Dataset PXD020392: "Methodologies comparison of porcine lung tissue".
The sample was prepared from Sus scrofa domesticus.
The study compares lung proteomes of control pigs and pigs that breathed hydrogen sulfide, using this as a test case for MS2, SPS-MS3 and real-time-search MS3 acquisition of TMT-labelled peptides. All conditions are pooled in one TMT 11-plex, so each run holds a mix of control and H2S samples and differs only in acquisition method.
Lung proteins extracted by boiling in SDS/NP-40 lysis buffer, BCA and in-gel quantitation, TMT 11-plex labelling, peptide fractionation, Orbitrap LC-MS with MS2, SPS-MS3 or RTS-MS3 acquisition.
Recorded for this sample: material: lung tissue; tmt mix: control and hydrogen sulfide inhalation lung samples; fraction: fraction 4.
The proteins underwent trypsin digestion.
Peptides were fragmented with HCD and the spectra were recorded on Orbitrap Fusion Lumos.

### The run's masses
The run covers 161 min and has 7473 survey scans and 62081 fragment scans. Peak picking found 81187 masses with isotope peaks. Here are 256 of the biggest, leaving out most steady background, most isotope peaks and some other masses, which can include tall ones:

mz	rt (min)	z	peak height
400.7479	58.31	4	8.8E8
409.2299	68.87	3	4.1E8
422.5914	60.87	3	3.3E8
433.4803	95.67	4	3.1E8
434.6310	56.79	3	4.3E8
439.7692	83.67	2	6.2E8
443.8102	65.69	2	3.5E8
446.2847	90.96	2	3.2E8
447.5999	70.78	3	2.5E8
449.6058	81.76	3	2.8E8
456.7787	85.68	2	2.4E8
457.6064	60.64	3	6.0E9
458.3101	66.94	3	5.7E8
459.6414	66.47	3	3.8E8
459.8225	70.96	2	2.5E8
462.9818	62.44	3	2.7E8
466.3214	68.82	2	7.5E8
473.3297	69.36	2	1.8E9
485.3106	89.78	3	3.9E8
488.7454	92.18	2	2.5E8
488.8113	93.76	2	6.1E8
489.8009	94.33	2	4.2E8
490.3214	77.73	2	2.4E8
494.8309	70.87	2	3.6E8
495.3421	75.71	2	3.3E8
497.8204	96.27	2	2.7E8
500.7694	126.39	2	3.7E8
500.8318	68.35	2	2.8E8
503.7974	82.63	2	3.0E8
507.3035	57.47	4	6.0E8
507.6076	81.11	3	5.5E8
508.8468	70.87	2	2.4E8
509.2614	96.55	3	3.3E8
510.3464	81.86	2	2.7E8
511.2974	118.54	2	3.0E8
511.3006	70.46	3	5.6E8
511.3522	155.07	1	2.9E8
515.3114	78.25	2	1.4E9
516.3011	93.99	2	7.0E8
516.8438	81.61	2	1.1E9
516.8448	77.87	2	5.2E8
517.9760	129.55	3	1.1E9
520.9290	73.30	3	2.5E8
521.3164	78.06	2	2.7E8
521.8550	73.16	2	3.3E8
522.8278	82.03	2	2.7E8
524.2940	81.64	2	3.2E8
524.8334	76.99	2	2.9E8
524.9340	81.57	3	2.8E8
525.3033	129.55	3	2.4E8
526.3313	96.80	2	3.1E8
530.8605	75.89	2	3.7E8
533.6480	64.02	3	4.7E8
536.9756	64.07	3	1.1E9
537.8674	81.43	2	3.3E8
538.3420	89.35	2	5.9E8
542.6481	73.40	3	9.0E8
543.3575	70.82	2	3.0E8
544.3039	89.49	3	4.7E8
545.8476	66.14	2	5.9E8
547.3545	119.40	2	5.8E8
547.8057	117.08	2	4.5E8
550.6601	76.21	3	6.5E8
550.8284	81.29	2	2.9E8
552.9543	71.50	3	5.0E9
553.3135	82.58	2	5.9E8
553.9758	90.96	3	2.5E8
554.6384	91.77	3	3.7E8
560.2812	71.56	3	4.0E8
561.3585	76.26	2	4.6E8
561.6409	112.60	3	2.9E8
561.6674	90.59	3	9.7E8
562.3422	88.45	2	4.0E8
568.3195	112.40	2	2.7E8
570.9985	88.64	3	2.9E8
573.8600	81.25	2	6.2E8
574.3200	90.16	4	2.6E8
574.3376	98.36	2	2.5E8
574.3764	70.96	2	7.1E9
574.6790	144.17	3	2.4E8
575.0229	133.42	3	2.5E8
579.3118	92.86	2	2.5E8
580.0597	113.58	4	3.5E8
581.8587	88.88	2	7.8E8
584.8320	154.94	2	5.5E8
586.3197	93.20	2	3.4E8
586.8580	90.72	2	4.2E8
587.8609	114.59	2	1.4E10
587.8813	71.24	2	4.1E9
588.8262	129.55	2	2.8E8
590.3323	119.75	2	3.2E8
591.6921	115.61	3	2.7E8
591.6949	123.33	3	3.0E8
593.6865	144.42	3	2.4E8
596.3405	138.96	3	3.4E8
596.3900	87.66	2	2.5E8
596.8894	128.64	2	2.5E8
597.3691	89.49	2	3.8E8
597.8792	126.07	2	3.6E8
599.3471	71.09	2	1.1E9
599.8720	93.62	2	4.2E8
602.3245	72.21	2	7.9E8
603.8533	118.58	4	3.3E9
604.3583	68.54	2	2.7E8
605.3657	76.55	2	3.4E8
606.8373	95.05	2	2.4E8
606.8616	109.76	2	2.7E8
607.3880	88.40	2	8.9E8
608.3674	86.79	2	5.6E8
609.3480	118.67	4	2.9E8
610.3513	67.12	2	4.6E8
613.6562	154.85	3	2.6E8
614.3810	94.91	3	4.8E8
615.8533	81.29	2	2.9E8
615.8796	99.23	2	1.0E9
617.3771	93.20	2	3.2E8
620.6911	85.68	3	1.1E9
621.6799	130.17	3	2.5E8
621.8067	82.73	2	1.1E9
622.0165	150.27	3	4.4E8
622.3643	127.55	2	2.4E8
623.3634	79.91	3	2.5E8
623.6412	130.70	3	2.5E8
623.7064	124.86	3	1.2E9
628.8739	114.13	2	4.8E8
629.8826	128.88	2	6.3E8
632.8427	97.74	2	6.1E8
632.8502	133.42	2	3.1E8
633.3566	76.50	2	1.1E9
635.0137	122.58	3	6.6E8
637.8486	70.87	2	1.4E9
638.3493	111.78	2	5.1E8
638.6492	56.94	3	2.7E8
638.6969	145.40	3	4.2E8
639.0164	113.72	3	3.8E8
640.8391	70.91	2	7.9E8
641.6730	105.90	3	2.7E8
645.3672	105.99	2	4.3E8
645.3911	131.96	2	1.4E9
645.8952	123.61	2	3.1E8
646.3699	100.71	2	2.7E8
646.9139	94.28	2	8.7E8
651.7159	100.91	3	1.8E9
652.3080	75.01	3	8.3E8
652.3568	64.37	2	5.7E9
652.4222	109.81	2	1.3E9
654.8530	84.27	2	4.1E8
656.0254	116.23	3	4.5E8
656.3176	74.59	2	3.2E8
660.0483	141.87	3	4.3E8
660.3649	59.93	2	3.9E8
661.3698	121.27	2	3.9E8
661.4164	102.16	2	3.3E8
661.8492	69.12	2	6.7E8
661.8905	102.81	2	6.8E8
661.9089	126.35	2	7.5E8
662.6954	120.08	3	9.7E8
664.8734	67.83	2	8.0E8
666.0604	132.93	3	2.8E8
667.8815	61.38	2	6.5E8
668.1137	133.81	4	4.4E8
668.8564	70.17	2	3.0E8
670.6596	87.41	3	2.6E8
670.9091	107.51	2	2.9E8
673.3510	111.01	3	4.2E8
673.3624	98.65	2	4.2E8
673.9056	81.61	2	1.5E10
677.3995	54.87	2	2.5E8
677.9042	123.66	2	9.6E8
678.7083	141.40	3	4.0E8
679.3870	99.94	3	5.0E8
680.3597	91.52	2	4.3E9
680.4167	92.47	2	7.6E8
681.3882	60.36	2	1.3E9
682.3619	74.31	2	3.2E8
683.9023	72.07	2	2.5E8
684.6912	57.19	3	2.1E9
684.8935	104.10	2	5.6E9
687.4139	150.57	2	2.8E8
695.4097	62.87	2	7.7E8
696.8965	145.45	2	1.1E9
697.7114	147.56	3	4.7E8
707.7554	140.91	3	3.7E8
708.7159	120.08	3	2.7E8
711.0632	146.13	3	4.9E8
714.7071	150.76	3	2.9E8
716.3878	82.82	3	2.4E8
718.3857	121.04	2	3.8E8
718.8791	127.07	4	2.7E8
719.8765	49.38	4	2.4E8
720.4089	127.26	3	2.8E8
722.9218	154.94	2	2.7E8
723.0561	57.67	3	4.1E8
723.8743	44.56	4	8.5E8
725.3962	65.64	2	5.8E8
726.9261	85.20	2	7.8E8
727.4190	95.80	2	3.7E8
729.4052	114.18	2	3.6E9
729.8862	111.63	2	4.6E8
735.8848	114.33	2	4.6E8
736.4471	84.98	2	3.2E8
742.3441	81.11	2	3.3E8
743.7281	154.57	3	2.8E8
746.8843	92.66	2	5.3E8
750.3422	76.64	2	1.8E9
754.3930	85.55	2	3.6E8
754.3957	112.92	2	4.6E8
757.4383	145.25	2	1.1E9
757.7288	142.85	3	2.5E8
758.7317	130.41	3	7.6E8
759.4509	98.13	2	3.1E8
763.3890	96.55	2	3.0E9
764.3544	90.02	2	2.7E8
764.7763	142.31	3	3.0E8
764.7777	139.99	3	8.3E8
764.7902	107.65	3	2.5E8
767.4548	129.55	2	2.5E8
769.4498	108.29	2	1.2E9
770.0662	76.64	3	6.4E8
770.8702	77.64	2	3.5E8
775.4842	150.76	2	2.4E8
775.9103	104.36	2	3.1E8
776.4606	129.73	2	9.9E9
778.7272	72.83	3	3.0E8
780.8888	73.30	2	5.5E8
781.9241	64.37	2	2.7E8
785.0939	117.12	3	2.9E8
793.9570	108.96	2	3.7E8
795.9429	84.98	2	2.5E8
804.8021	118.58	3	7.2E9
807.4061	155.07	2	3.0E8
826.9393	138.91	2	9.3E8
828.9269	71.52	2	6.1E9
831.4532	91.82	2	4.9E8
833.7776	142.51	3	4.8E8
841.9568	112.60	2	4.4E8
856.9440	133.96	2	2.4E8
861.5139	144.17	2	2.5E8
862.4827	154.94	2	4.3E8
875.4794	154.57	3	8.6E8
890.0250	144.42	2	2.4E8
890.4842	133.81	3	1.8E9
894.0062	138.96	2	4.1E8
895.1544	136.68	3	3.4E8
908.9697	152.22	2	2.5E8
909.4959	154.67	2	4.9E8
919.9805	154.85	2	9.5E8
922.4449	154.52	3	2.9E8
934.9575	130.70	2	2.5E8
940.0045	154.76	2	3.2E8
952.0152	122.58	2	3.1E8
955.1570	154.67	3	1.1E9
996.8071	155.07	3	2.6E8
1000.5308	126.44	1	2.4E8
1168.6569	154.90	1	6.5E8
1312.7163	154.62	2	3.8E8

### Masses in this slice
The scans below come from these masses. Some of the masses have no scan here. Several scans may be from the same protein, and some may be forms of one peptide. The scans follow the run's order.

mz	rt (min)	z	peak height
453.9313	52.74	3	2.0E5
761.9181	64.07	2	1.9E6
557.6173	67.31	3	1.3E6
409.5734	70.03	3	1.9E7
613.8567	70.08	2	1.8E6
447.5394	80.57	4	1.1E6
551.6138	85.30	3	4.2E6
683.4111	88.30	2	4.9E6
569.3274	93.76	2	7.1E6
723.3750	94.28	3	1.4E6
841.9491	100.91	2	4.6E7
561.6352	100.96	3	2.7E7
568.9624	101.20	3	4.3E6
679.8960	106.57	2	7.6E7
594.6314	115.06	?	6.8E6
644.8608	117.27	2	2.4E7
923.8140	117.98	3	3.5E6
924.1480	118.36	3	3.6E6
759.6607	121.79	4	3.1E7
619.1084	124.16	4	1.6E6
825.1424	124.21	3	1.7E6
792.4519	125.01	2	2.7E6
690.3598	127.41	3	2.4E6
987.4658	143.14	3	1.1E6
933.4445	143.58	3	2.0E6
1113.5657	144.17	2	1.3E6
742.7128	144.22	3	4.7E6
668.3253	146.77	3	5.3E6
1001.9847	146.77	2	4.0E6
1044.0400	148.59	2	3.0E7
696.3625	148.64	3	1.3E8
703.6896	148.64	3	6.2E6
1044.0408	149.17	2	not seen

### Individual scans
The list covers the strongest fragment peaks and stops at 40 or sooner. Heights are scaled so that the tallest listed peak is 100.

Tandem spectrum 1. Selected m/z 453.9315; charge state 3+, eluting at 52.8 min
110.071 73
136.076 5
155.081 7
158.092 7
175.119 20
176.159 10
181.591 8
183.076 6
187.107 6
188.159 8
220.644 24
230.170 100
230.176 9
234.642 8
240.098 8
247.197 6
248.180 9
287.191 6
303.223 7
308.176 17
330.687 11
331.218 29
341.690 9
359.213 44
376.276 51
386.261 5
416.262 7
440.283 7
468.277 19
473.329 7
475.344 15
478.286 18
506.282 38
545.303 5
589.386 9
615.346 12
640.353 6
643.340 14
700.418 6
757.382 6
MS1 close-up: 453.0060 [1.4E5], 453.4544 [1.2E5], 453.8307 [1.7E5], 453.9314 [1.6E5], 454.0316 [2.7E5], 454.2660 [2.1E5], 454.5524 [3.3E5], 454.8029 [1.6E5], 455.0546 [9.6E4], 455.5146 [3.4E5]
Call: [TMT6plex]-EFHQNVK[TMT6plex]
Estimated confidence: firm, 99%
Source protein: Cysteine and histidine-rich domain-containing protein 1 (CHORDC1, A9YUB1)
Fragment assignments: 376.276 y1, 475.344 y2, 589.386 y3, 359.213 b1, 506.282 b2, 643.340 b3, 700.418 y4-17, 331.218 a1, 478.286 a2, 615.346 a3, 110.071 Imm-H, 230.170 cleaved tag

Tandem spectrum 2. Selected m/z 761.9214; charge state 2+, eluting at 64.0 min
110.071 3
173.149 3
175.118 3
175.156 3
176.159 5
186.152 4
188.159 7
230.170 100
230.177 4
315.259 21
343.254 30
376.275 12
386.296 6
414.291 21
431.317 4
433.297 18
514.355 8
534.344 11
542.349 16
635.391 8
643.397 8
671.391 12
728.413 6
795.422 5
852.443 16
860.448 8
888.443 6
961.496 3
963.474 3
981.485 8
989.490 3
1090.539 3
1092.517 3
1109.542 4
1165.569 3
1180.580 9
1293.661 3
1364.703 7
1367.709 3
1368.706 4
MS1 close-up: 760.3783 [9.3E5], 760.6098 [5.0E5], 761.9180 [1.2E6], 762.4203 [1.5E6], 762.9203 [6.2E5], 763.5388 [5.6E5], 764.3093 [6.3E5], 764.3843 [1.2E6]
Call: [TMT6plex]-LAQEGC[Carbamidomethyl]TTGK[TMT6plex]
Estimated confidence: firm, 99%
Source protein: Cysteine and histidine-rich domain-containing protein 1 (CHORDC1, A9YUB1)
Fragment assignments: 376.275 y1, 433.297 y2, 534.344 y3, 635.391 y4, 795.422 y5, 852.443 y6, 981.485 y7, 1109.542 y8, 1180.580 y9, 343.254 b1, 414.291 b2, 542.349 b3, 671.391 b4, 728.413 b5, 888.443 b6, 989.490 b7, 1090.539 b8, 963.474 y7-18, 1092.517 y8-17, 315.259 a1, 386.296 a2, 514.355 a3, 643.397 a4, 860.448 a6, 961.496 a7, 230.170 cleaved tag

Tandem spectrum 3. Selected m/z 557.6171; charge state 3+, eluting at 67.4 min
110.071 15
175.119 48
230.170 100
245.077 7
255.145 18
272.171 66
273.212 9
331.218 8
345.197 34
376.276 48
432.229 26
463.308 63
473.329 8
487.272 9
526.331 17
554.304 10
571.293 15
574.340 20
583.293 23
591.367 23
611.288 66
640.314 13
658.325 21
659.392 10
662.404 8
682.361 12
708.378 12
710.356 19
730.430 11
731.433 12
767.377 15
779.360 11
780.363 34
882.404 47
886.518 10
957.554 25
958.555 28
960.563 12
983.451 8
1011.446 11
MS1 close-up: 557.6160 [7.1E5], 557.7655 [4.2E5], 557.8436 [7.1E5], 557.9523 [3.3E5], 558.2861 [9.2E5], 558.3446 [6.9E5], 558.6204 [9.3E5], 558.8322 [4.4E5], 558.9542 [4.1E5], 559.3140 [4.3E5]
Call: [TMT6plex]-DPESLQAM[Oxidation]HLER
Estimated confidence: good, 90%
Source protein: tRNA (cytosine(34)-C(5))-methyltransferase (NSUN2, A0A5G2QSP5)
Fragment assignments: 175.119 y1, 554.304 y4, 345.197 b1, 571.293 b3, 658.325 b4, 708.378 y6-64, 640.314 b4-18, 110.071 Imm-H, 230.170 cleaved tag

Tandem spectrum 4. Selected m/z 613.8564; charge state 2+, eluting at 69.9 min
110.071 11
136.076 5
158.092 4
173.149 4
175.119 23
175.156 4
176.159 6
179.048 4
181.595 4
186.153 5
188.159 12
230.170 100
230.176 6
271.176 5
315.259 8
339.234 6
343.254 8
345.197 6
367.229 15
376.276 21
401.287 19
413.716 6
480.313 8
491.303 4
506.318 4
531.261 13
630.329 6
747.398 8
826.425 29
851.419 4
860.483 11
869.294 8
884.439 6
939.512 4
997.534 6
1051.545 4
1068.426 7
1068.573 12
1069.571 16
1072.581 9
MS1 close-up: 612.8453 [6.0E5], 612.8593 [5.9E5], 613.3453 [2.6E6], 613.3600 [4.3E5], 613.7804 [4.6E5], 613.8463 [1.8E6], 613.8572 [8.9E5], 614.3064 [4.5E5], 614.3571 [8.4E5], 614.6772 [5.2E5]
Call: [TMT6plex]-HLSSGDLLR
Estimated confidence: firm, 99%
Source protein: GTP:AMP phosphotransferase AK3, mitochondrial (AK3, A0A8D1W4U1)
Fragment assignments: 175.119 y1, 401.287 y3, 747.398 y7, 860.483 y8, 367.229 b1, 480.313 b2, 826.425 b6, 413.716 b6^2, 939.512 b7, 158.092 y1-17, 271.176 y2-17, 339.234 a1, 110.071 Imm-H, 230.170 cleaved tag

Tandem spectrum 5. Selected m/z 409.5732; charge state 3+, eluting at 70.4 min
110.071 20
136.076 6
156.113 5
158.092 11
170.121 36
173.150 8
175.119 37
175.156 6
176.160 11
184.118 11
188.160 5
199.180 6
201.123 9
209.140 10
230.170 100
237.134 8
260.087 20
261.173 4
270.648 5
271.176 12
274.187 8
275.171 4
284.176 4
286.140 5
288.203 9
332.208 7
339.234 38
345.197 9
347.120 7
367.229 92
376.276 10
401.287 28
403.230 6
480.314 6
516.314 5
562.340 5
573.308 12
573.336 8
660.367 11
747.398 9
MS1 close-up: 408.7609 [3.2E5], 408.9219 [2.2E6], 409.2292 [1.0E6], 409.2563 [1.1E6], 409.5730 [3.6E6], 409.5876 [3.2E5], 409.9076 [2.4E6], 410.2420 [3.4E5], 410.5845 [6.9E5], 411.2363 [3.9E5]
Same neutral mass as scan 4, at another charge and at about the same time. The peaks in common include scan 4's b1, b2, y1, y3 and y7.
Call: [TMT6plex]-HLSSGDLLR
Estimated confidence: firm, 99%
Source protein: GTP:AMP phosphotransferase AK3, mitochondrial (AK3, A0A8D1W4U1)
Fragment assignments: 175.119 y1, 288.203 y2, 401.287 y3, 516.314 y4, 573.336 y5, 660.367 y6, 747.398 y7, 367.229 b1, 184.118 b1^2, 480.314 b2, 284.176 b3^2, 158.092 y1-17, 271.176 y2-17, 275.171 b3-18^2, 339.234 a1, 201.123 internal LS, 260.087 internal SGD, 286.140 internal GDL, 347.120 internal SSGD, 110.071 Imm-H, 230.170 cleaved tag

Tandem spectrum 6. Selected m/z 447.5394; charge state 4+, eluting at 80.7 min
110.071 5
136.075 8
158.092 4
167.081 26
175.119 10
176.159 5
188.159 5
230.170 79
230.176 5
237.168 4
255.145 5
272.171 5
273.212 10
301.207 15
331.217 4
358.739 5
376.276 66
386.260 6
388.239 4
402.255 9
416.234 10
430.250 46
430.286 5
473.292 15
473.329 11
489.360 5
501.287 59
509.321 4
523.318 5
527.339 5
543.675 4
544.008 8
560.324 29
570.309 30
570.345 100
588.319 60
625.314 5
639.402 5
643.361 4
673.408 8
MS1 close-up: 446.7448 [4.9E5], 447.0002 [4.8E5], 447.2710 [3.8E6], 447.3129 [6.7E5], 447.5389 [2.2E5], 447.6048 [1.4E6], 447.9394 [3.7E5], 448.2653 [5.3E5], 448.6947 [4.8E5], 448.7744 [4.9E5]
Call: [TMT6plex]-K[TMT6plex]ELSELK[TMT6plex]PR
Estimated confidence: good, 90%
Source protein: Cysteine and histidine-rich domain-containing protein 1 (CHORDC1, A9YUB1)
Fragment assignments: 175.119 y1, 272.171 y2, 358.739 b2^2, 523.318 b5^2, 158.092 y1-17, 255.145 y2-17, 527.339 y7-18^2, 230.170 cleaved tag

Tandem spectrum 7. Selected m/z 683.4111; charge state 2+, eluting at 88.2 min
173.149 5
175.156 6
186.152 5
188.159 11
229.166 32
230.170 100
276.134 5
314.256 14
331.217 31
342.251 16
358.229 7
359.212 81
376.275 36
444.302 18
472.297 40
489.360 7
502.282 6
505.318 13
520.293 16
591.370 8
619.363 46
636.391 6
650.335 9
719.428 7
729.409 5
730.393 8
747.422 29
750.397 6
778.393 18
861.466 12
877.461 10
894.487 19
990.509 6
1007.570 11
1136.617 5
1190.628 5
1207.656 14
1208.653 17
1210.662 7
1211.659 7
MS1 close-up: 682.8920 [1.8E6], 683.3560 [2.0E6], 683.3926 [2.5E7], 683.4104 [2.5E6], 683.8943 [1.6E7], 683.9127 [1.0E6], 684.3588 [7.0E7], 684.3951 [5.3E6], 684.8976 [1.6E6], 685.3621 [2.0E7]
Call: [TMT6plex]-GAYEQVIK[TMT6plex]
Estimated confidence: good, 90%
Source protein: Calcium-transporting ATPase (ATP2C1, A0A0B8RZR3)
Fragment assignments: 376.275 y1, 489.360 y2, 358.229 b2, 650.335 b4, 778.393 b5, 877.461 b6, 750.397 a5, 230.170 cleaved tag
Probably mixed in: [TMT6plex]-EIFQNEK[TMT6plex]/2 at m/z 683.39, with 472.297 b2, 505.318 y2, 619.363 b3, 747.422 b4, 861.466 b5, 894.487 y5, 990.509 b6, 1007.570 y6

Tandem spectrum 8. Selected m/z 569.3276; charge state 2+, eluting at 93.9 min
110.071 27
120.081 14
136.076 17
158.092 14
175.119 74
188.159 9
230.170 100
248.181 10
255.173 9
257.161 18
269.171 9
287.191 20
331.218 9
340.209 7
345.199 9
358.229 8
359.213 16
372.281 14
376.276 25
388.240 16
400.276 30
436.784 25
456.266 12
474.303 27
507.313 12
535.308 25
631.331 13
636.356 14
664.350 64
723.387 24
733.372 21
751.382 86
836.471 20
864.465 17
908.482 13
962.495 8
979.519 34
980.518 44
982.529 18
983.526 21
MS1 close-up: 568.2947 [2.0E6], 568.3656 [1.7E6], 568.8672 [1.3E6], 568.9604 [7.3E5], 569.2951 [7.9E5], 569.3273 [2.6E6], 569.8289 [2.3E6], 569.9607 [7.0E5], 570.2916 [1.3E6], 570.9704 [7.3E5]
Call: [TMT6plex]-GTFESIVR
Estimated confidence: firm, 99%
Source protein: Cytoskeleton-associated protein 4 (A0A480YZR2)
Fragment assignments: 175.119 y1, 474.303 y4, 287.191 b1, 388.240 b2, 535.308 b3, 664.350 b4, 751.382 b5, 864.465 b6, 158.092 y1-17, 257.161 y2-17, 733.372 b5-18, 507.313 a3, 636.356 a4, 723.387 a5, 836.471 a6, 120.081 Imm-F, 230.170 cleaved tag

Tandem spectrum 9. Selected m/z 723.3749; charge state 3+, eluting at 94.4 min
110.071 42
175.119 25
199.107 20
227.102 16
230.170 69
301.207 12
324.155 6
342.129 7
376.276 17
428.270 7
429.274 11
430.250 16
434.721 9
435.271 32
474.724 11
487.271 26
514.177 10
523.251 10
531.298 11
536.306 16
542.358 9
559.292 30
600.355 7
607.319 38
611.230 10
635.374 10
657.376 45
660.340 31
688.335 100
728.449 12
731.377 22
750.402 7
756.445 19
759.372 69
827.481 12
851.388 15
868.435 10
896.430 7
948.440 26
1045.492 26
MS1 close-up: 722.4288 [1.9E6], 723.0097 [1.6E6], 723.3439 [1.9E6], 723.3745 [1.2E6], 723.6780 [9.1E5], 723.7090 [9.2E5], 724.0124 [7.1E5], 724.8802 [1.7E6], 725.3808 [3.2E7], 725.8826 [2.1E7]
Call: [TMT6plex]-AADIGVAM[Oxidation]GQTGTDVC[Carbamidomethyl]K[TMT6plex]
Estimated confidence: firm, 99%
Source protein: Calcium-transporting ATPase (ATP2C1, A0A0B8RZR3)
Fragment assignments: 376.276 y1, 536.306 y2, 635.374 y3, 750.402 y4, 301.207 b1, 487.271 b3, 600.355 b4, 657.376 b5, 756.445 b6, 827.481 b7, 728.449 a6, 230.170 cleaved tag
Probably mixed in: [TMT6plex]-AEEEAHPEPPEDGDFLR/3 at m/z 723.01, with 175.119 y1, 430.250 b2, 435.271 y3, 559.292 b3, 607.319 y5, 688.335 b4, 759.372 b5, 851.388 y7, 896.430 b6, 948.440 y8, 1045.492 y9

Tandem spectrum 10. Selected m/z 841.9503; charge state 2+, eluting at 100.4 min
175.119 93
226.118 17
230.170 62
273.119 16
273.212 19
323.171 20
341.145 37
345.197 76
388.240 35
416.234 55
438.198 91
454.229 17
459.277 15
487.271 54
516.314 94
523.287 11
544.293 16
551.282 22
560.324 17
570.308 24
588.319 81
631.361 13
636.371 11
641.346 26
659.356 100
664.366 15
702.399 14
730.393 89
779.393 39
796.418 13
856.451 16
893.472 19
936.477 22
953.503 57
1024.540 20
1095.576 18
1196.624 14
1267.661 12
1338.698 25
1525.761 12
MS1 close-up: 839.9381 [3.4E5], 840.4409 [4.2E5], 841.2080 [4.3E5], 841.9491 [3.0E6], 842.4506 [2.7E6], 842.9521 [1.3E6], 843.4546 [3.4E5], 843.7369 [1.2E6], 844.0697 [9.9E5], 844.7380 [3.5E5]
Call: [TMT6plex]-DAATAAPPQDLLDR
Estimated confidence: firm, 99%
Source protein: Cytoskeleton-associated protein 4 (A0A480YZR2)
Fragment assignments: 175.119 y1, 516.314 y4, 856.451 y7, 953.503 y8, 1024.540 y9, 1095.576 y10, 1196.624 y11, 1267.661 y12, 1338.698 y13, 345.197 b1, 416.234 b2, 487.271 b3, 588.319 b4, 659.356 b5, 730.393 b6, 273.119 y2-17, 936.477 y8-17, 570.308 b4-18, 641.346 b5-18, 388.240 a2, 459.277 a3, 560.324 a4, 631.361 a5, 702.399 a6, 226.118 internal PQ, 323.171 internal PPQ, 341.145 internal PQD, 438.198 internal PPQD, 454.229 internal PQDL, 551.282 internal PPQDL, 664.366 internal PPQDLL, 230.170 cleaved tag

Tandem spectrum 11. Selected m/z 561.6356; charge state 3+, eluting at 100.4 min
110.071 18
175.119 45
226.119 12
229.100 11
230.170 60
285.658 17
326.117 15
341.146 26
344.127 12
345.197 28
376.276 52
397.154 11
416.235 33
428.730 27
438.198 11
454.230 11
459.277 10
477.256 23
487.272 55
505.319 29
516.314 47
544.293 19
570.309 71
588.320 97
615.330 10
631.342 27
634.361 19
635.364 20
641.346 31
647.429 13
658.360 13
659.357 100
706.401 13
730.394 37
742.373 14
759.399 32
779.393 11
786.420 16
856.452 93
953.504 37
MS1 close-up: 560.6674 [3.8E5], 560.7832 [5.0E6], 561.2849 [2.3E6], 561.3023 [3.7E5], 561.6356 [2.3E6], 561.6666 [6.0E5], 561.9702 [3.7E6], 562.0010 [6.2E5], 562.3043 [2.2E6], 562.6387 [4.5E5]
The same neutral mass as scan 10, in a different charge state and at about the same time. Shared peaks include that scan's b3, b4, b5, b6, y1, y4, y7 and y8.
Call: [TMT6plex]-DAATAAPPQDLLDR
Estimated confidence: firm, 99%
Source protein: Cytoskeleton-associated protein 4 (A0A480YZR2)
Fragment assignments: 175.119 y1, 516.314 y4, 631.342 y5, 759.399 y6, 856.452 y7, 428.730 y7^2, 953.504 y8, 477.256 y8^2, 345.197 b1, 416.235 b2, 487.272 b3, 588.320 b4, 659.357 b5, 730.394 b6, 742.373 y6-17, 570.309 b4-18, 641.346 b5-18, 459.277 a3, 226.119 internal PQ, 341.146 internal PQD, 438.198 internal PPQD, 454.230 internal PQDL, 230.170 cleaved tag

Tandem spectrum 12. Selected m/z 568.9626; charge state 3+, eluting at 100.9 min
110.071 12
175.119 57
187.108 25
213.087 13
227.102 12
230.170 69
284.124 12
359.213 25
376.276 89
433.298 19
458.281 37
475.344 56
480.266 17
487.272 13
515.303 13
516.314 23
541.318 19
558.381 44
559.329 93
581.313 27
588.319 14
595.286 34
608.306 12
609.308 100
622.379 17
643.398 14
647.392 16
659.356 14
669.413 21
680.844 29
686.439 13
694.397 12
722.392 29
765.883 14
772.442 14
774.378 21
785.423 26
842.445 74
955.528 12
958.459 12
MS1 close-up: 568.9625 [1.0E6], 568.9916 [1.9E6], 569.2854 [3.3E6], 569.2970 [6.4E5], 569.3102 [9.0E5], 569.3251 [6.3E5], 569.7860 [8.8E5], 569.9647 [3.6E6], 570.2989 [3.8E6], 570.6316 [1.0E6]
Call: [TMT6plex]-DAATAAPPQDLLDR and a sodium ion in place of a proton (+21.982 Da), position not fixed by the fragments
Estimated confidence: tentative, 40%
Source protein: Cytoskeleton-associated protein 4 (A0A480YZR2), if the peptide is right
Fragment assignments: 175.119 y1, 516.314 y4, 680.844 y13^2, 487.272 b3, 588.319 b4, 659.356 b5, 958.459 y8-17, 230.170 cleaved tag

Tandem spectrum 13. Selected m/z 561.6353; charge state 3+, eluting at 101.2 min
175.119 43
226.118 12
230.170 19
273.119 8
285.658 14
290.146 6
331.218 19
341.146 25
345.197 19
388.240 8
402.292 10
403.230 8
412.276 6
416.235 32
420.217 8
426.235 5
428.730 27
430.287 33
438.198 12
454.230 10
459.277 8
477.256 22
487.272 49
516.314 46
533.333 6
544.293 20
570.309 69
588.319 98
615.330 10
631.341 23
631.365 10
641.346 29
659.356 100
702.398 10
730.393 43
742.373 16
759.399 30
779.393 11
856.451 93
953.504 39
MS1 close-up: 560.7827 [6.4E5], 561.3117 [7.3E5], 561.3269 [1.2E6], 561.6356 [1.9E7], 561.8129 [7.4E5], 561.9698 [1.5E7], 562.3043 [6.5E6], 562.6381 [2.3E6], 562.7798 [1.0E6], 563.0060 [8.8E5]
Same precursor as scan 11. The peaks in common include that scan's y1, y4, y5, y6, y7, y7^2, y8 and y8^2.
Call: [TMT6plex]-DAATAAPPQDLLDR
Estimated confidence: firm, 99%
Source protein: Cytoskeleton-associated protein 4 (A0A480YZR2)
Fragment assignments: 175.119 y1, 290.146 y2, 403.230 y3, 516.314 y4, 631.341 y5, 759.399 y6, 856.451 y7, 428.730 y7^2, 953.504 y8, 477.256 y8^2, 345.197 b1, 416.235 b2, 487.272 b3, 588.319 b4, 659.356 b5, 730.393 b6, 273.119 y2-17, 742.373 y6-17, 420.217 y7-17^2, 570.309 b4-18, 641.346 b5-18, 388.240 a2, 459.277 a3, 631.365 a5, 702.398 a6, 226.118 internal PQ, 341.146 internal PQD, 438.198 internal PPQD, 454.230 internal PQDL, 230.170 cleaved tag

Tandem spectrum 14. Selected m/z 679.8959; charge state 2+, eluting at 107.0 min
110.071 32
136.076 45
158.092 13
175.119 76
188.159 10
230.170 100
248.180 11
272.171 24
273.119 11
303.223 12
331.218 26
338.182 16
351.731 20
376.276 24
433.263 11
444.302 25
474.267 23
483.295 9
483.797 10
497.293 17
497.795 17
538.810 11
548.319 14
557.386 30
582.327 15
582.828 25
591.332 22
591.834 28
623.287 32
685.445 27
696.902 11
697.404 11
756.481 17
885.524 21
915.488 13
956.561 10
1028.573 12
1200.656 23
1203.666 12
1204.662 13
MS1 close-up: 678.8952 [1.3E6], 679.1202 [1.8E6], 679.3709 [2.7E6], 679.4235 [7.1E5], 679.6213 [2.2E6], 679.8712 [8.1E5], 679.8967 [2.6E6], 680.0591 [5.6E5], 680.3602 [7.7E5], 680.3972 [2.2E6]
Call: [TMT6plex]-TLLQAEALDR
Estimated confidence: firm, 99%
Source protein: GTP:AMP phosphotransferase AK3, mitochondrial (AK3, A0A8D1W4U1)
Fragment assignments: 175.119 y1, 474.267 y4, 915.488 y8, 1028.573 y9, 331.218 b1, 444.302 b2, 557.386 b3, 685.445 b4, 756.481 b5, 885.524 b6, 956.561 b7, 158.092 y1-17, 273.119 y2-17, 303.223 a1, 230.170 cleaved tag

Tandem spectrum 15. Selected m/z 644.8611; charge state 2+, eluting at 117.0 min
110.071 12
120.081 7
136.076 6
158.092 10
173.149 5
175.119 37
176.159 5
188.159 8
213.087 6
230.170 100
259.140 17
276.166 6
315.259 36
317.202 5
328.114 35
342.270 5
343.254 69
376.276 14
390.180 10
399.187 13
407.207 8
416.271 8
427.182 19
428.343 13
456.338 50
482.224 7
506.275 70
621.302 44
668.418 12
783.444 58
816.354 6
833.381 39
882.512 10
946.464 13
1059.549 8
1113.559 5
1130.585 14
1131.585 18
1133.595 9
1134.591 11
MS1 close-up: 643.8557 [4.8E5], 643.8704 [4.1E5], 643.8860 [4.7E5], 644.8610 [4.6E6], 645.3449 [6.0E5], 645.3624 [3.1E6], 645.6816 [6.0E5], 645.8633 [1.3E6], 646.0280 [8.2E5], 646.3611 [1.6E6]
Call: [TMT6plex]-LIPDDVMTR
Estimated confidence: firm, 99%
Source protein: GTP:AMP phosphotransferase AK3, mitochondrial (AK3, A0A8D1W4U1)
Fragment assignments: 175.119 y1, 276.166 y2, 407.207 y3, 506.275 y4, 621.302 y5, 833.381 y7, 946.464 y8, 343.254 b1, 456.338 b2, 668.418 b4, 783.444 b5, 882.512 b6, 158.092 y1-17, 259.140 y2-17, 390.180 y3-17, 816.354 y7-17, 315.259 a1, 428.343 a2, 213.087 internal PD, 328.114 internal PDD, 427.182 internal PDDV, 230.170 cleaved tag

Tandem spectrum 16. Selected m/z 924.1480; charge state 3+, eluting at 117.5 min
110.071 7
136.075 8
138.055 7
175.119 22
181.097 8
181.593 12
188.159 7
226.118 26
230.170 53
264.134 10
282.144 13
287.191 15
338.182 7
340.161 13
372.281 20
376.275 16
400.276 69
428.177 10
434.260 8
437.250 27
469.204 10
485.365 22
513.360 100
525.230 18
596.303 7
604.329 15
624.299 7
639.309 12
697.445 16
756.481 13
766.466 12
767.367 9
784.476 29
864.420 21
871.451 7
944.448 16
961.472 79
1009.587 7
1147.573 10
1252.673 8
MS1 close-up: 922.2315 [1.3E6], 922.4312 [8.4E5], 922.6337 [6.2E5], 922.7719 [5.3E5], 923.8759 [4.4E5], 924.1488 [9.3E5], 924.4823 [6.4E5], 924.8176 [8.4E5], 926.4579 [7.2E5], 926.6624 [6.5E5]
Call: [TMT6plex]-GLIPSSPQNEPTTASVPPQSDVYR as its M+1 isotope
Estimated confidence: firm, 99%
Source protein: PDZ and LIM domain protein 3 (D3GGD0)
Fragment assignments: 175.119 y1, 338.182 y2, 437.250 y3, 639.309 y5, 767.367 y6, 864.420 y7, 961.472 y8, 1147.573 y10, 287.191 b1, 400.276 b2, 513.360 b3, 697.445 b5, 784.476 b6, 1009.587 b8, 1252.673 b10, 944.448 y8-17, 766.466 b6-18, 372.281 a2, 485.365 a3, 756.481 a6, 226.118 internal PQ, 340.161 internal PQN, 428.177 internal PQSD, 469.204 internal PQNE, 525.230 internal PPQSD, 624.299 internal PPQSDV, 136.075 Imm-Y, 230.170 cleaved tag

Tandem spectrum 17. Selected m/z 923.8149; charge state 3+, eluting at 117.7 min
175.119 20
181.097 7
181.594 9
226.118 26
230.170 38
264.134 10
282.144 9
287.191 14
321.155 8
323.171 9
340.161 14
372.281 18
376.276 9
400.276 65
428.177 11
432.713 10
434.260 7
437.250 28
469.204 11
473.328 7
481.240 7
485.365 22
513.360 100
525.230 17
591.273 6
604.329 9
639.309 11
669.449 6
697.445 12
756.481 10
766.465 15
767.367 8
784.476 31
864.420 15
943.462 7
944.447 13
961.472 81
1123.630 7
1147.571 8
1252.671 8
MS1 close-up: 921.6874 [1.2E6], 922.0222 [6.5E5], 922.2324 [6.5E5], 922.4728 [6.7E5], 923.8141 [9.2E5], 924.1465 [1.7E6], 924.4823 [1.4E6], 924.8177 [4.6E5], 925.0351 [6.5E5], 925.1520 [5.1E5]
Call: [TMT6plex]-GLIPSSPQNEPTTASVPPQSDVYR
Estimated confidence: firm, 99%
Source protein: PDZ and LIM domain protein 3 (D3GGD0)
Fragment assignments: 175.119 y1, 437.250 y3, 639.309 y5, 767.367 y6, 864.420 y7, 432.713 y7^2, 961.472 y8, 481.240 y8^2, 1147.571 y10, 287.191 b1, 400.276 b2, 513.360 b3, 697.445 b5, 784.476 b6, 1123.630 b9, 1252.671 b10, 321.155 y2-17, 943.462 y8-18, 944.447 y8-17, 766.465 b6-18, 372.281 a2, 485.365 a3, 669.449 a5, 756.481 a6, 226.118 internal PQ, 323.171 internal PPQ, 340.161 internal PQN, 428.177 internal PQSD, 469.204 internal PQNE, 525.230 internal PPQSD, 230.170 cleaved tag

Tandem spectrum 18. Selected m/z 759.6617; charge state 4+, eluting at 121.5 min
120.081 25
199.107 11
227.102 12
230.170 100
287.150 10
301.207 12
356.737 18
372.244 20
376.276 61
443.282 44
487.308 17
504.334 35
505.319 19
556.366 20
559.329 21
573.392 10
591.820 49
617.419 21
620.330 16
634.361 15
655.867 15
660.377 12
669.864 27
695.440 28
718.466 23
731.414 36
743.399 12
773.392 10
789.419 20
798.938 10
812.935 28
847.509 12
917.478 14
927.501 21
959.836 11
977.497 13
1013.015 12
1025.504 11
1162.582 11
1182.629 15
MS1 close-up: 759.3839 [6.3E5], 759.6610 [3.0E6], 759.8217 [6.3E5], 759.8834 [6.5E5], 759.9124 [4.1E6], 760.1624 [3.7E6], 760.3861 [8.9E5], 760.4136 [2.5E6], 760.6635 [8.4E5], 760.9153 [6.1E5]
Call: [TMT6plex]-AAALRPEEDGVFRP[Oxidation]SEAFETLQK[TMT6plex]
Estimated confidence: fair, 65%
Source protein: Cytoskeleton-associated protein 4 (A0A480YZR2), if the peptide is right
Fragment assignments: 376.276 y1, 504.334 y2, 617.419 y3, 718.466 y4, 847.509 y5, 927.501 y14^2, 1162.582 y18^2, 301.207 b1, 372.244 b2, 443.282 b3, 556.366 b4, 356.737 b5^2, 1182.629 b9, 591.820 b9^2, 620.330 b10^2, 669.864 b11^2, 743.399 b12^2, 773.392 b19^3, 487.308 y2-17, 695.440 b5-17, 812.935 b13-17^2, 977.497 b16-17^2, 1013.015 b17-17^2, 199.107 internal PE-28, 227.102 internal PE, 120.081 Imm-F, 230.170 cleaved tag

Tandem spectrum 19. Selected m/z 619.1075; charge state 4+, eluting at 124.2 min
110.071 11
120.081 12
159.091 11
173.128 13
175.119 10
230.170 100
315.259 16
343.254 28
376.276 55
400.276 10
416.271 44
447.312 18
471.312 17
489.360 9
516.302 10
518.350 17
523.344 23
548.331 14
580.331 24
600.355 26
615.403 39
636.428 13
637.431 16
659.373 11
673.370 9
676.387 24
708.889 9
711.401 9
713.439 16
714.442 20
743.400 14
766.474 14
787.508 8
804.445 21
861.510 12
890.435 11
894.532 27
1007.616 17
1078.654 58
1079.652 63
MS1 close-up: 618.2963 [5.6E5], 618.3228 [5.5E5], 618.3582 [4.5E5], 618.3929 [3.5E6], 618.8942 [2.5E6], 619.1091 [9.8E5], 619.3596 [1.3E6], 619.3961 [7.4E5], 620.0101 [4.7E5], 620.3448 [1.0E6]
Call: [TMT6plex]-K[TMT6plex]AEPM[Oxidation]QWASLELPAAK[TMT6plex]
Estimated confidence: firm, 99%
Source protein: Cysteine and histidine-rich domain-containing protein 1 (CHORDC1, A9YUB1)
Fragment assignments: 376.276 y1, 447.312 y2, 518.350 y3, 615.403 y4, 787.508 b3, 516.302 b5^2, 580.331 b6^2, 673.370 b7^2, 708.889 b8^2, 743.400 b9-18^2, 159.091 Imm-W, 230.170 cleaved tag

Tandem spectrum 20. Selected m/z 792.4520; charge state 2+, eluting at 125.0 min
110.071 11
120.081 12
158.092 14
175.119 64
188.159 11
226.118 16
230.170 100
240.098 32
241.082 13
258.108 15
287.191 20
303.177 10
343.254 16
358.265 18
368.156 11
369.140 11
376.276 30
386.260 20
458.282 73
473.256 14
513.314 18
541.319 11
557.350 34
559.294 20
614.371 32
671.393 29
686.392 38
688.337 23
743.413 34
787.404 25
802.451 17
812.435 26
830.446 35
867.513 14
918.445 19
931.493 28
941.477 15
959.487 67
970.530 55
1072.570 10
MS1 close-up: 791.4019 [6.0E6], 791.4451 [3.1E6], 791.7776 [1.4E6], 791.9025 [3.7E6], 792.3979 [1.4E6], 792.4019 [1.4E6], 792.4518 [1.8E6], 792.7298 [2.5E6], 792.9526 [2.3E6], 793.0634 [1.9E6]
Call: [TMT6plex]-GVLDGPVLSNIDR
Estimated confidence: firm, 99%
Source protein: Transcription initiation factor TFIID subunit 6 (TAF6, A0A4X1U8Z3)
Fragment assignments: 175.119 y1, 970.530 y9, 287.191 b1, 386.260 b2, 614.371 b4, 671.393 b5, 867.513 b7, 158.092 y1-17, 358.265 a2, 230.170 cleaved tag
Probably mixed in: [TMT6plex]-LDVEGSELQEQMVEQQQR/3 at m/z 792.40, with 303.177 y2, 458.282 b2, 557.350 b3, 559.294 y4, 686.392 b4, 688.337 y5, 743.413 b5, 787.404 y6, 830.446 b6, 918.445 y7, 959.487 b7, 1072.570 b8

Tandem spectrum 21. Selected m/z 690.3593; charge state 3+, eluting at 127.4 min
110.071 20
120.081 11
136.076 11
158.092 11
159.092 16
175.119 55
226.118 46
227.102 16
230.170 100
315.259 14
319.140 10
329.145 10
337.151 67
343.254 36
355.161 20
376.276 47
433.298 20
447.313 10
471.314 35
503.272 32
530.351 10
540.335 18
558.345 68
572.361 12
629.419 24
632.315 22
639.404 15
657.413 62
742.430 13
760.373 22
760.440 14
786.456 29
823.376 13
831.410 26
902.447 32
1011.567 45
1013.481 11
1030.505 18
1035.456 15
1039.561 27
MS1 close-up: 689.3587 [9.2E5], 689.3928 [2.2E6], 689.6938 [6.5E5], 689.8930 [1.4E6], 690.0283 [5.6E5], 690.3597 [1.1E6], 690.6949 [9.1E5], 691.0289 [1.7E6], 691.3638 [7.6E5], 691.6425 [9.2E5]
Call: not identified

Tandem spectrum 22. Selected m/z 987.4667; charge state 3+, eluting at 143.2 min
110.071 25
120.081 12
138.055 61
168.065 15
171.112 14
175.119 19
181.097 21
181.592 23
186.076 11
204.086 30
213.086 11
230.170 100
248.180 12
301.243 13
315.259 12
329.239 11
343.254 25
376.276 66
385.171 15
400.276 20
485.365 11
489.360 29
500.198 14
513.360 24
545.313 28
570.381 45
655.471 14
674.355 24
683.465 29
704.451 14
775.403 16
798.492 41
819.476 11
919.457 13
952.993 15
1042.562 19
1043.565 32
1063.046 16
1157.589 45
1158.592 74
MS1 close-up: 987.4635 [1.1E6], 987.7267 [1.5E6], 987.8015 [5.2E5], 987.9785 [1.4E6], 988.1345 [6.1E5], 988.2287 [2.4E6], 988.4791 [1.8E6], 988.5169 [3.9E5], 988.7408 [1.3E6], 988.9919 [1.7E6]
Call: no peptide assigned

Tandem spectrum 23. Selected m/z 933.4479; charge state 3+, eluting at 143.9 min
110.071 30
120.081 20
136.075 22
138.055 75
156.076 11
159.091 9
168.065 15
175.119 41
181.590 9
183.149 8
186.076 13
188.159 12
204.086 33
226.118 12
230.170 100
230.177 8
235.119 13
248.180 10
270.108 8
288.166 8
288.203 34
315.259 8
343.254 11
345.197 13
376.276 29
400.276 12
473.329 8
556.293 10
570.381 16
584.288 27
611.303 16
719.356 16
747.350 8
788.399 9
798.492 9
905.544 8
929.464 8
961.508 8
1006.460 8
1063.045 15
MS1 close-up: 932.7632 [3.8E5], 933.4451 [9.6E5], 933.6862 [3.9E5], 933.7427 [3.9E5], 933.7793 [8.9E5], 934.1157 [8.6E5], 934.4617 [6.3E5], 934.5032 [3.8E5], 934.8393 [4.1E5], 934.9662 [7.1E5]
Call: [TMT6plex]-DNATEQEILVYLER, glycosylated (about 876 Da of glycan, composition uncertain)
Estimated confidence: good, 90%
Source protein: Prosaposin (A0A8D1VTM6)
Fragment assignments: 175.119 y1, 905.544 y7, 345.197 b1, 138.055 oxonium HexNAc fragment, 168.065 oxonium HexNAc-2H2O, 186.076 oxonium HexNAc-H2O, 204.086 oxonium HexNAc, 961.508 Y0^2, 1063.045 Y1^2, 136.075 Imm-Y, 230.170 cleaved tag

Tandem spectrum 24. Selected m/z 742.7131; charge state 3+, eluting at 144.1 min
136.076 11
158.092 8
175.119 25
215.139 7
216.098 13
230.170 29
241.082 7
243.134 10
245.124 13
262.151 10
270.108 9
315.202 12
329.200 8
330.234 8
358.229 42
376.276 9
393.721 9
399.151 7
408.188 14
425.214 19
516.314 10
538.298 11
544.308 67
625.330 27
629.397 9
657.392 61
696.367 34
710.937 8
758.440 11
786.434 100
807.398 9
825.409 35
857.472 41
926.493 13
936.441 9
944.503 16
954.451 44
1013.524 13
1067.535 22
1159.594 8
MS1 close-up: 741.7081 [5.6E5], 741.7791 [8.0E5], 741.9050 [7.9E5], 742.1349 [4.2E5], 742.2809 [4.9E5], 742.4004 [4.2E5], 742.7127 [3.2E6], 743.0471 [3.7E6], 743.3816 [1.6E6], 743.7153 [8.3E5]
Call: [TMT6plex]-QWLEASSQLEEASIYSR
Estimated confidence: firm, 99%
Source protein: Phosphatidylserine lipase ABHD16A (ABHD16A, A0A8D0XSH6)
Fragment assignments: 175.119 y1, 262.151 y2, 425.214 y3, 538.298 y4, 625.330 y5, 696.367 y6, 825.409 y7, 954.451 y8, 1067.535 y9, 358.229 b1, 544.308 b2, 657.392 b3, 786.434 b4, 857.472 b5, 944.503 b6, 1159.594 b8, 158.092 y1-17, 245.124 y2-17, 408.188 y3-17, 807.398 y7-18, 936.441 y8-18, 926.493 b6-18, 1013.524 b7-18, 330.234 a1, 516.314 a2, 629.397 a3, 758.440 a4, 215.139 internal LE-28, 216.098 internal SQ, 243.134 internal LE, 136.076 Imm-Y, 230.170 cleaved tag

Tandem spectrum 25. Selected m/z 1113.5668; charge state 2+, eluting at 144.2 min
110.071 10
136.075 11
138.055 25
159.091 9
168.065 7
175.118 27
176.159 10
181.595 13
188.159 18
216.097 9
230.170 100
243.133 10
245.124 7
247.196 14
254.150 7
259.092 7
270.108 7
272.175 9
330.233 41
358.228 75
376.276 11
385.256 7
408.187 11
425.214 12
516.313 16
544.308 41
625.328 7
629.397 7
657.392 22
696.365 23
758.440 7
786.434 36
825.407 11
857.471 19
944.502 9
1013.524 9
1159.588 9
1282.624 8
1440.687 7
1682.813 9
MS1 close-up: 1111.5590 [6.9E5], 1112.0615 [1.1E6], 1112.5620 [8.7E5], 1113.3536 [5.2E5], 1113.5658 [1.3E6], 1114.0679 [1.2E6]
Same neutral mass as scan 24, at another charge and at about the same time. Shared peaks include scan 24's b5, b6, b8, y1, y3, y5, y6 and y7.
Call: [TMT6plex]-QWLEASSQLEEASIYSR
Estimated confidence: firm, 99%
Source protein: Phosphatidylserine lipase ABHD16A (ABHD16A, A0A8D0XSH6)
Fragment assignments: 175.118 y1, 425.214 y3, 625.328 y5, 696.365 y6, 825.407 y7, 1282.624 y11, 1440.687 y13, 1682.813 y15, 358.228 b1, 544.308 b2, 657.392 b3, 786.434 b4, 857.471 b5, 944.502 b6, 1159.588 b8, 245.124 y2-17, 408.187 y3-17, 1013.524 b7-18, 330.233 a1, 516.313 a2, 629.397 a3, 758.440 a4, 216.097 internal SQ, 243.133 internal LE, 259.092 internal EE, 136.075 Imm-Y, 159.091 Imm-W, 230.170 cleaved tag

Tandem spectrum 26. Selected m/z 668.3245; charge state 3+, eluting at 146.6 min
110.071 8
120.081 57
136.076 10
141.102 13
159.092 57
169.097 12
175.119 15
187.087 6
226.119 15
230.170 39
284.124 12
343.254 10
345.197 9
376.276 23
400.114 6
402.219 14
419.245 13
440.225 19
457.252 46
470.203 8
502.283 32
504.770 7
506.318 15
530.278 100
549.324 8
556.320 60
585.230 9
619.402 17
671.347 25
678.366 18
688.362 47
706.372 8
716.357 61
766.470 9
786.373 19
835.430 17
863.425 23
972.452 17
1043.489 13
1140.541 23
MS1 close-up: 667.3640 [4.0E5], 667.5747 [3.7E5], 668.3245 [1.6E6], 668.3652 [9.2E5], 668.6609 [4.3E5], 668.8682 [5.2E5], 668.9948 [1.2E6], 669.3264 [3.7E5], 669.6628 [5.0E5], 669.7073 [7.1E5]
Call: [TMT6plex]-DGQWFPAWDDVPQGR
Estimated confidence: firm, 99%
Source protein: tRNA (cytosine(34)-C(5))-methyltransferase (NSUN2, A0A5G2QSP5)
Fragment assignments: 175.119 y1, 457.252 y4, 556.320 y5, 671.347 y6, 786.373 y7, 972.452 y8, 1043.489 y9, 1140.541 y10, 345.197 b1, 402.219 b2, 530.278 b3, 716.357 b4, 863.425 b5, 440.225 y4-17, 502.283 a3, 688.362 a4, 835.430 a5, 141.102 internal PA-28, 169.097 internal PA, 226.119 internal PQ, 470.203 internal PAWD, 585.230 internal PAWDD, 120.081 Imm-F, 159.092 Imm-W, 230.170 cleaved tag

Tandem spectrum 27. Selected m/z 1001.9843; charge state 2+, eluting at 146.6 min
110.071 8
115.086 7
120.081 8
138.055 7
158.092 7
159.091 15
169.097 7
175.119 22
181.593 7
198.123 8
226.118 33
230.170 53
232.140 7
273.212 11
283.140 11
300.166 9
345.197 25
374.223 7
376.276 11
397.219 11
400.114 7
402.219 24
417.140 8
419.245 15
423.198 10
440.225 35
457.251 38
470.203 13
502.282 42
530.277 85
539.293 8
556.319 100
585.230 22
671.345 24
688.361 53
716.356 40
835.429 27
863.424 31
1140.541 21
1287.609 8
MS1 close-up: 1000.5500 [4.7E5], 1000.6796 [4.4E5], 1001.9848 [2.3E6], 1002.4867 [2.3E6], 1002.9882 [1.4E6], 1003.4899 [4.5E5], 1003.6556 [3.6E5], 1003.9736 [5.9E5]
The same neutral mass as scan 26, in a different charge state and at about the same time. The peaks in common include that scan's b3, b4, b5, y1, y4, y5, y6 and y10.
Call: [TMT6plex]-DGQWFPAWDDVPQGR
Estimated confidence: firm, 99%
Source protein: tRNA (cytosine(34)-C(5))-methyltransferase (NSUN2, A0A5G2QSP5)
Fragment assignments: 175.119 y1, 232.140 y2, 457.251 y4, 556.319 y5, 671.345 y6, 1140.541 y10, 1287.609 y11, 345.197 b1, 402.219 b2, 530.277 b3, 716.356 b4, 863.424 b5, 158.092 y1-17, 440.225 y4-17, 539.293 y5-17, 374.223 a2, 502.282 a3, 688.361 a4, 835.429 a5, 169.097 internal PA, 198.123 internal PQ-28, 226.118 internal PQ, 283.140 internal PQG, 417.140 internal WDD, 470.203 internal PAWD, 585.230 internal PAWDD, 120.081 Imm-F, 159.091 Imm-W, 230.170 cleaved tag

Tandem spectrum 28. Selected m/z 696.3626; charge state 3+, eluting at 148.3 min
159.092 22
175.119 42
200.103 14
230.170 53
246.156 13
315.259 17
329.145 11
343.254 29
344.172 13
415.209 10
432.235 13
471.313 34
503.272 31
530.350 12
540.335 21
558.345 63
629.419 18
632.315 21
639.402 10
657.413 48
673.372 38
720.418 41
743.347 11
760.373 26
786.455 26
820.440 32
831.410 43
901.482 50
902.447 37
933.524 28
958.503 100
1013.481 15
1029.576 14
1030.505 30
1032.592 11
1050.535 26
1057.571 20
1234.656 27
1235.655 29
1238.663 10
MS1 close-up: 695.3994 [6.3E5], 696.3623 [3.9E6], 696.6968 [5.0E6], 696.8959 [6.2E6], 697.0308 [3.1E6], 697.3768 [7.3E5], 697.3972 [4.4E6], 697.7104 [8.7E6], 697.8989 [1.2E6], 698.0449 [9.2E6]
Call: [TMT6plex]-LQSVEDGVQAAQEAWAR
Estimated confidence: firm, 99%
Source protein: Cytoskeleton-associated protein 4 (A0A480YZR2)
Fragment assignments: 175.119 y1, 246.156 y2, 432.235 y3, 503.272 y4, 632.315 y5, 760.373 y6, 831.410 y7, 902.447 y8, 1030.505 y9, 343.254 b1, 471.313 b2, 558.345 b3, 657.413 b4, 786.455 b5, 901.482 b6, 958.503 b7, 1057.571 b8, 415.209 y3-17, 743.347 y6-17, 1013.481 y9-17, 540.335 b3-18, 639.402 b4-18, 1238.663 b10-18, 315.259 a1, 530.350 a3, 629.419 a4, 1029.576 a8, 200.103 internal QA, 329.145 internal AQE, 159.092 Imm-W, 230.170 cleaved tag

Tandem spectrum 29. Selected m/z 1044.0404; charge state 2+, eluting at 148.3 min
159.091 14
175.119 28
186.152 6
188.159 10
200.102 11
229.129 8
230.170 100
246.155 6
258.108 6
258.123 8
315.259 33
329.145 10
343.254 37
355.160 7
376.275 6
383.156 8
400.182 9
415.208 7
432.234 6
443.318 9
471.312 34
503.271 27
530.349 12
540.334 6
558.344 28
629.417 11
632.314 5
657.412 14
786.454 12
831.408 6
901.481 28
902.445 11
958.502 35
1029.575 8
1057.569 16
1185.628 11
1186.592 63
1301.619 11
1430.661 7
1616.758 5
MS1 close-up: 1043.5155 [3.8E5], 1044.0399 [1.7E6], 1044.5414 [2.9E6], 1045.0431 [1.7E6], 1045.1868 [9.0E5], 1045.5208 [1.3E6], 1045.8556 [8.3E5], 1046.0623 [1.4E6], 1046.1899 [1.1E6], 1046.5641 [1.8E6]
The same neutral mass as scan 28, at another charge and at about the same time. Recurring here: scan 28's b8, y1, y2, y3, y4, y5, y7 and y8.
Call: [TMT6plex]-LQSVEDGVQAAQEAWAR
Estimated confidence: firm, 99%
Source protein: Cytoskeleton-associated protein 4 (A0A480YZR2)
Fragment assignments: 175.119 y1, 246.155 y2, 432.234 y3, 503.271 y4, 632.314 y5, 831.408 y7, 902.445 y8, 1186.592 y11, 1301.619 y12, 1430.661 y13, 1616.758 y15, 343.254 b1, 471.312 b2, 558.344 b3, 657.412 b4, 786.454 b5, 901.481 b6, 958.502 b7, 1057.569 b8, 1185.628 b9, 229.129 y2-17, 415.208 y3-17, 540.334 b3-18, 315.259 a1, 443.318 a2, 530.349 a3, 629.417 a4, 1029.575 a8, 200.102 internal QA, 258.108 internal QE, 258.123 internal AW, 329.145 internal AQE, 400.182 internal DGVQ, 159.091 Imm-W, 230.170 cleaved tag

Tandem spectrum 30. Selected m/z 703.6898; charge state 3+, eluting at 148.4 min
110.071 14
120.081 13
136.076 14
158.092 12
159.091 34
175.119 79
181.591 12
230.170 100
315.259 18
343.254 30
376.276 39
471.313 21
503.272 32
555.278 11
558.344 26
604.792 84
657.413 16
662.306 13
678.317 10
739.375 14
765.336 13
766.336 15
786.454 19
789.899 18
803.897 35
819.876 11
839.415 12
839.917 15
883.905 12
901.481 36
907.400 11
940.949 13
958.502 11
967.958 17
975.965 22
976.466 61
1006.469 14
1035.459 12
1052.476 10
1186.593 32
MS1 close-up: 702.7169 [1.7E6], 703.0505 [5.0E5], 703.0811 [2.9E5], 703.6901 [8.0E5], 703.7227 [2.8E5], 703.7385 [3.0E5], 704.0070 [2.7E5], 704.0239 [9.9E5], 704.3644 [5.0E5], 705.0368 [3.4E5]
Call: unidentified

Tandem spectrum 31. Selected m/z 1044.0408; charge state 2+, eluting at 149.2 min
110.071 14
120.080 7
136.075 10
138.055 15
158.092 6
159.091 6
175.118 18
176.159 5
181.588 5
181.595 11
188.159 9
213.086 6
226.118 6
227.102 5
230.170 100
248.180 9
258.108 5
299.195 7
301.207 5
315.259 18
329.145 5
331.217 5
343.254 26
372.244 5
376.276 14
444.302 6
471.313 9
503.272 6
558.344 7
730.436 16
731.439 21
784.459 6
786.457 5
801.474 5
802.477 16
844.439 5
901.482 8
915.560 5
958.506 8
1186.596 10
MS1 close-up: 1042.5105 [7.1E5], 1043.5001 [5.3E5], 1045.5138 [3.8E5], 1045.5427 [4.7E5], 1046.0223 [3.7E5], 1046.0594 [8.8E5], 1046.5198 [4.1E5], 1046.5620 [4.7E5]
The same precursor as scan 29. The peaks in common include that scan's b2, b3, b5, b6, b7, y1, y4 and y11.
Call: [TMT6plex]-LQSVEDGVQAAQEAWAR
Estimated confidence: firm, 99%
Source protein: Cytoskeleton-associated protein 4 (A0A480YZR2)
Fragment assignments: 175.118 y1, 503.272 y4, 1186.596 y11, 343.254 b1, 471.313 b2, 558.344 b3, 786.457 b5, 901.482 b6, 958.506 b7, 158.092 y1-17, 315.259 a1, 329.145 internal AQE, 159.091 Imm-W, 230.170 cleaved tag

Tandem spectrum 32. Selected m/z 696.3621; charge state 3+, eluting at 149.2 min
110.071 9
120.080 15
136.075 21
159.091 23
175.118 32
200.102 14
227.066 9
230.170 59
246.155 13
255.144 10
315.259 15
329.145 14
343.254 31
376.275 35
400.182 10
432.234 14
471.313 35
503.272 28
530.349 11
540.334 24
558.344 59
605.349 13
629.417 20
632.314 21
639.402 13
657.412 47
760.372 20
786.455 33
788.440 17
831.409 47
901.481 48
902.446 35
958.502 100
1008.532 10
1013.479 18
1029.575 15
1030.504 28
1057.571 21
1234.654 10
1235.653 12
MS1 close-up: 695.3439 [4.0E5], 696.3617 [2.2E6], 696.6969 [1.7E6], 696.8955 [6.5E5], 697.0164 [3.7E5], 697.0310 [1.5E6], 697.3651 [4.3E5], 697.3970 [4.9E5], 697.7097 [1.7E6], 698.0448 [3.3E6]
The same precursor as scan 28. The peaks in common include scan 28's y2, y3, y4, y5, y6, y7, y8 and y9.
Call: [TMT6plex]-LQSVEDGVQAAQEAWAR
Estimated confidence: firm, 99%
Source protein: Cytoskeleton-associated protein 4 (A0A480YZR2)
Fragment assignments: 175.118 y1, 246.155 y2, 432.234 y3, 503.272 y4, 632.314 y5, 760.372 y6, 831.409 y7, 902.446 y8, 1030.504 y9, 343.254 b1, 471.313 b2, 558.344 b3, 657.412 b4, 786.455 b5, 901.481 b6, 958.502 b7, 1057.571 b8, 1013.479 y9-17, 540.334 b3-18, 639.402 b4-18, 315.259 a1, 530.349 a3, 629.417 a4, 1029.575 a8, 200.102 internal QA, 329.145 internal AQE, 400.182 internal DGVQ, 159.091 Imm-W, 230.170 cleaved tag

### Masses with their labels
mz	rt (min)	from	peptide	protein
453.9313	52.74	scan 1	[TMT6plex]-EFHQNVK[TMT6plex]	CHORDC1
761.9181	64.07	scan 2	[TMT6plex]-LAQEGC[Carbamidomethyl]TTGK[TMT6plex]	CHORDC1
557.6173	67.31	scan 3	[TMT6plex]-DPESLQAM[Oxidation]HLER	NSUN2
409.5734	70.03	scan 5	[TMT6plex]-HLSSGDLLR	AK3
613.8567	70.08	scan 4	[TMT6plex]-HLSSGDLLR	AK3
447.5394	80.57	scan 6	[TMT6plex]-K[TMT6plex]ELSELK[TMT6plex]PR	CHORDC1
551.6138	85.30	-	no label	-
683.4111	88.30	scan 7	[TMT6plex]-GAYEQVIK[TMT6plex]	ATP2C1
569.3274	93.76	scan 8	[TMT6plex]-GTFESIVR	Cytoskeleton-associated protein 4 (A0A480YZR2)
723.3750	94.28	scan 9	[TMT6plex]-AADIGVAM[Oxidation]GQTGTDVC[Carbamidomethyl]K[TMT6plex]	ATP2C1
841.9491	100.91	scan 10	[TMT6plex]-DAATAAPPQDLLDR	Cytoskeleton-associated protein 4 (A0A480YZR2)
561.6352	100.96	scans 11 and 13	[TMT6plex]-DAATAAPPQDLLDR	Cytoskeleton-associated protein 4 (A0A480YZR2)
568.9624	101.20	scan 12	[TMT6plex]-DAATAAPPQDLLDR plus a sodium ion in place of a proton (+21.982 Da), site not determined (only a guess)	Cytoskeleton-associated protein 4 (A0A480YZR2), if the peptide is right
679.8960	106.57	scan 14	[TMT6plex]-TLLQAEALDR	AK3
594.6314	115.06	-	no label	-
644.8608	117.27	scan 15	[TMT6plex]-LIPDDVMTR	AK3
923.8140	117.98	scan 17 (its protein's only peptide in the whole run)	[TMT6plex]-GLIPSSPQNEPTTASVPPQSDVYR	PDZ and LIM domain protein 3 (D3GGD0) (rests on one peptide)
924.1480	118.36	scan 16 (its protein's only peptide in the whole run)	[TMT6plex]-GLIPSSPQNEPTTASVPPQSDVYR as its M+1 isotope	PDZ and LIM domain protein 3 (D3GGD0) (rests on one peptide)
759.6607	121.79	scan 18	[TMT6plex]-AAALRPEEDGVFRP[Oxidation]SEAFETLQK[TMT6plex] (uncertain)	Cytoskeleton-associated protein 4 (A0A480YZR2), if the peptide is right
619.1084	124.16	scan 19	[TMT6plex]-K[TMT6plex]AEPM[Oxidation]QWASLELPAAK[TMT6plex]	CHORDC1
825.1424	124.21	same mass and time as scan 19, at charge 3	[TMT6plex]-K[TMT6plex]AEPM[Oxidation]QWASLELPAAK[TMT6plex]	CHORDC1
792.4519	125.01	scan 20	[TMT6plex]-GVLDGPVLSNIDR	TAF6
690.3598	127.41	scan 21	no label	-
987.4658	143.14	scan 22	no label	-
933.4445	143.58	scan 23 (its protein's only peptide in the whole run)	[TMT6plex]-DNATEQEILVYLER plus an N-glycan near 876 Da; its composition is open	Prosaposin (A0A8D1VTM6) (rests on one peptide)
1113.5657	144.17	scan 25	[TMT6plex]-QWLEASSQLEEASIYSR	ABHD16A
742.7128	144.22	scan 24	[TMT6plex]-QWLEASSQLEEASIYSR	ABHD16A
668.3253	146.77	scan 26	[TMT6plex]-DGQWFPAWDDVPQGR	NSUN2
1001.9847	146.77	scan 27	[TMT6plex]-DGQWFPAWDDVPQGR	NSUN2
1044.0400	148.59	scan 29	[TMT6plex]-LQSVEDGVQAAQEAWAR	Cytoskeleton-associated protein 4 (A0A480YZR2)
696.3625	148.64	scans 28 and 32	[TMT6plex]-LQSVEDGVQAAQEAWAR	Cytoskeleton-associated protein 4 (A0A480YZR2)
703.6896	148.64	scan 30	no label	-
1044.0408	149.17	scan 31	[TMT6plex]-LQSVEDGVQAAQEAWAR	Cytoskeleton-associated protein 4 (A0A480YZR2)

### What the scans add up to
- Scans 1, 2, 6 and 19: 4 peptides of Cysteine and histidine-rich domain-containing protein 1 (CHORDC1, A9YUB1). These scans cover residues 83-91, 206-215, 275-281 and 306-321 of its 332 residues.
- Scans 3, 26 and 27: 2 peptides of tRNA (cytosine(34)-C(5))-methyltransferase (NSUN2, A0A5G2QSP5). These scans cover residues 567-581 and 594-605 of its 992 residues.
- Scans 4, 5, 14 and 15: 3 peptides of GTP:AMP phosphotransferase AK3, mitochondrial (AK3, A0A8D1W4U1). These scans cover residues 35-43, 65-73 and 95-104 of its 227 residues.
- Scans 7 and 9: 2 peptides of Calcium-transporting ATPase (ATP2C1, A0A0B8RZR3). These scans cover residues 481-488 and 654-670 of its 919 residues.
- Scans 8, 10, 11, 13, 28, 29, 31 and 32: 3 peptides of Cytoskeleton-associated protein 4 (A0A480YZR2). These scans cover residues 161-168, 404-420 and 509-522 of its 592 residues. Scans 12 and 18 may belong here too.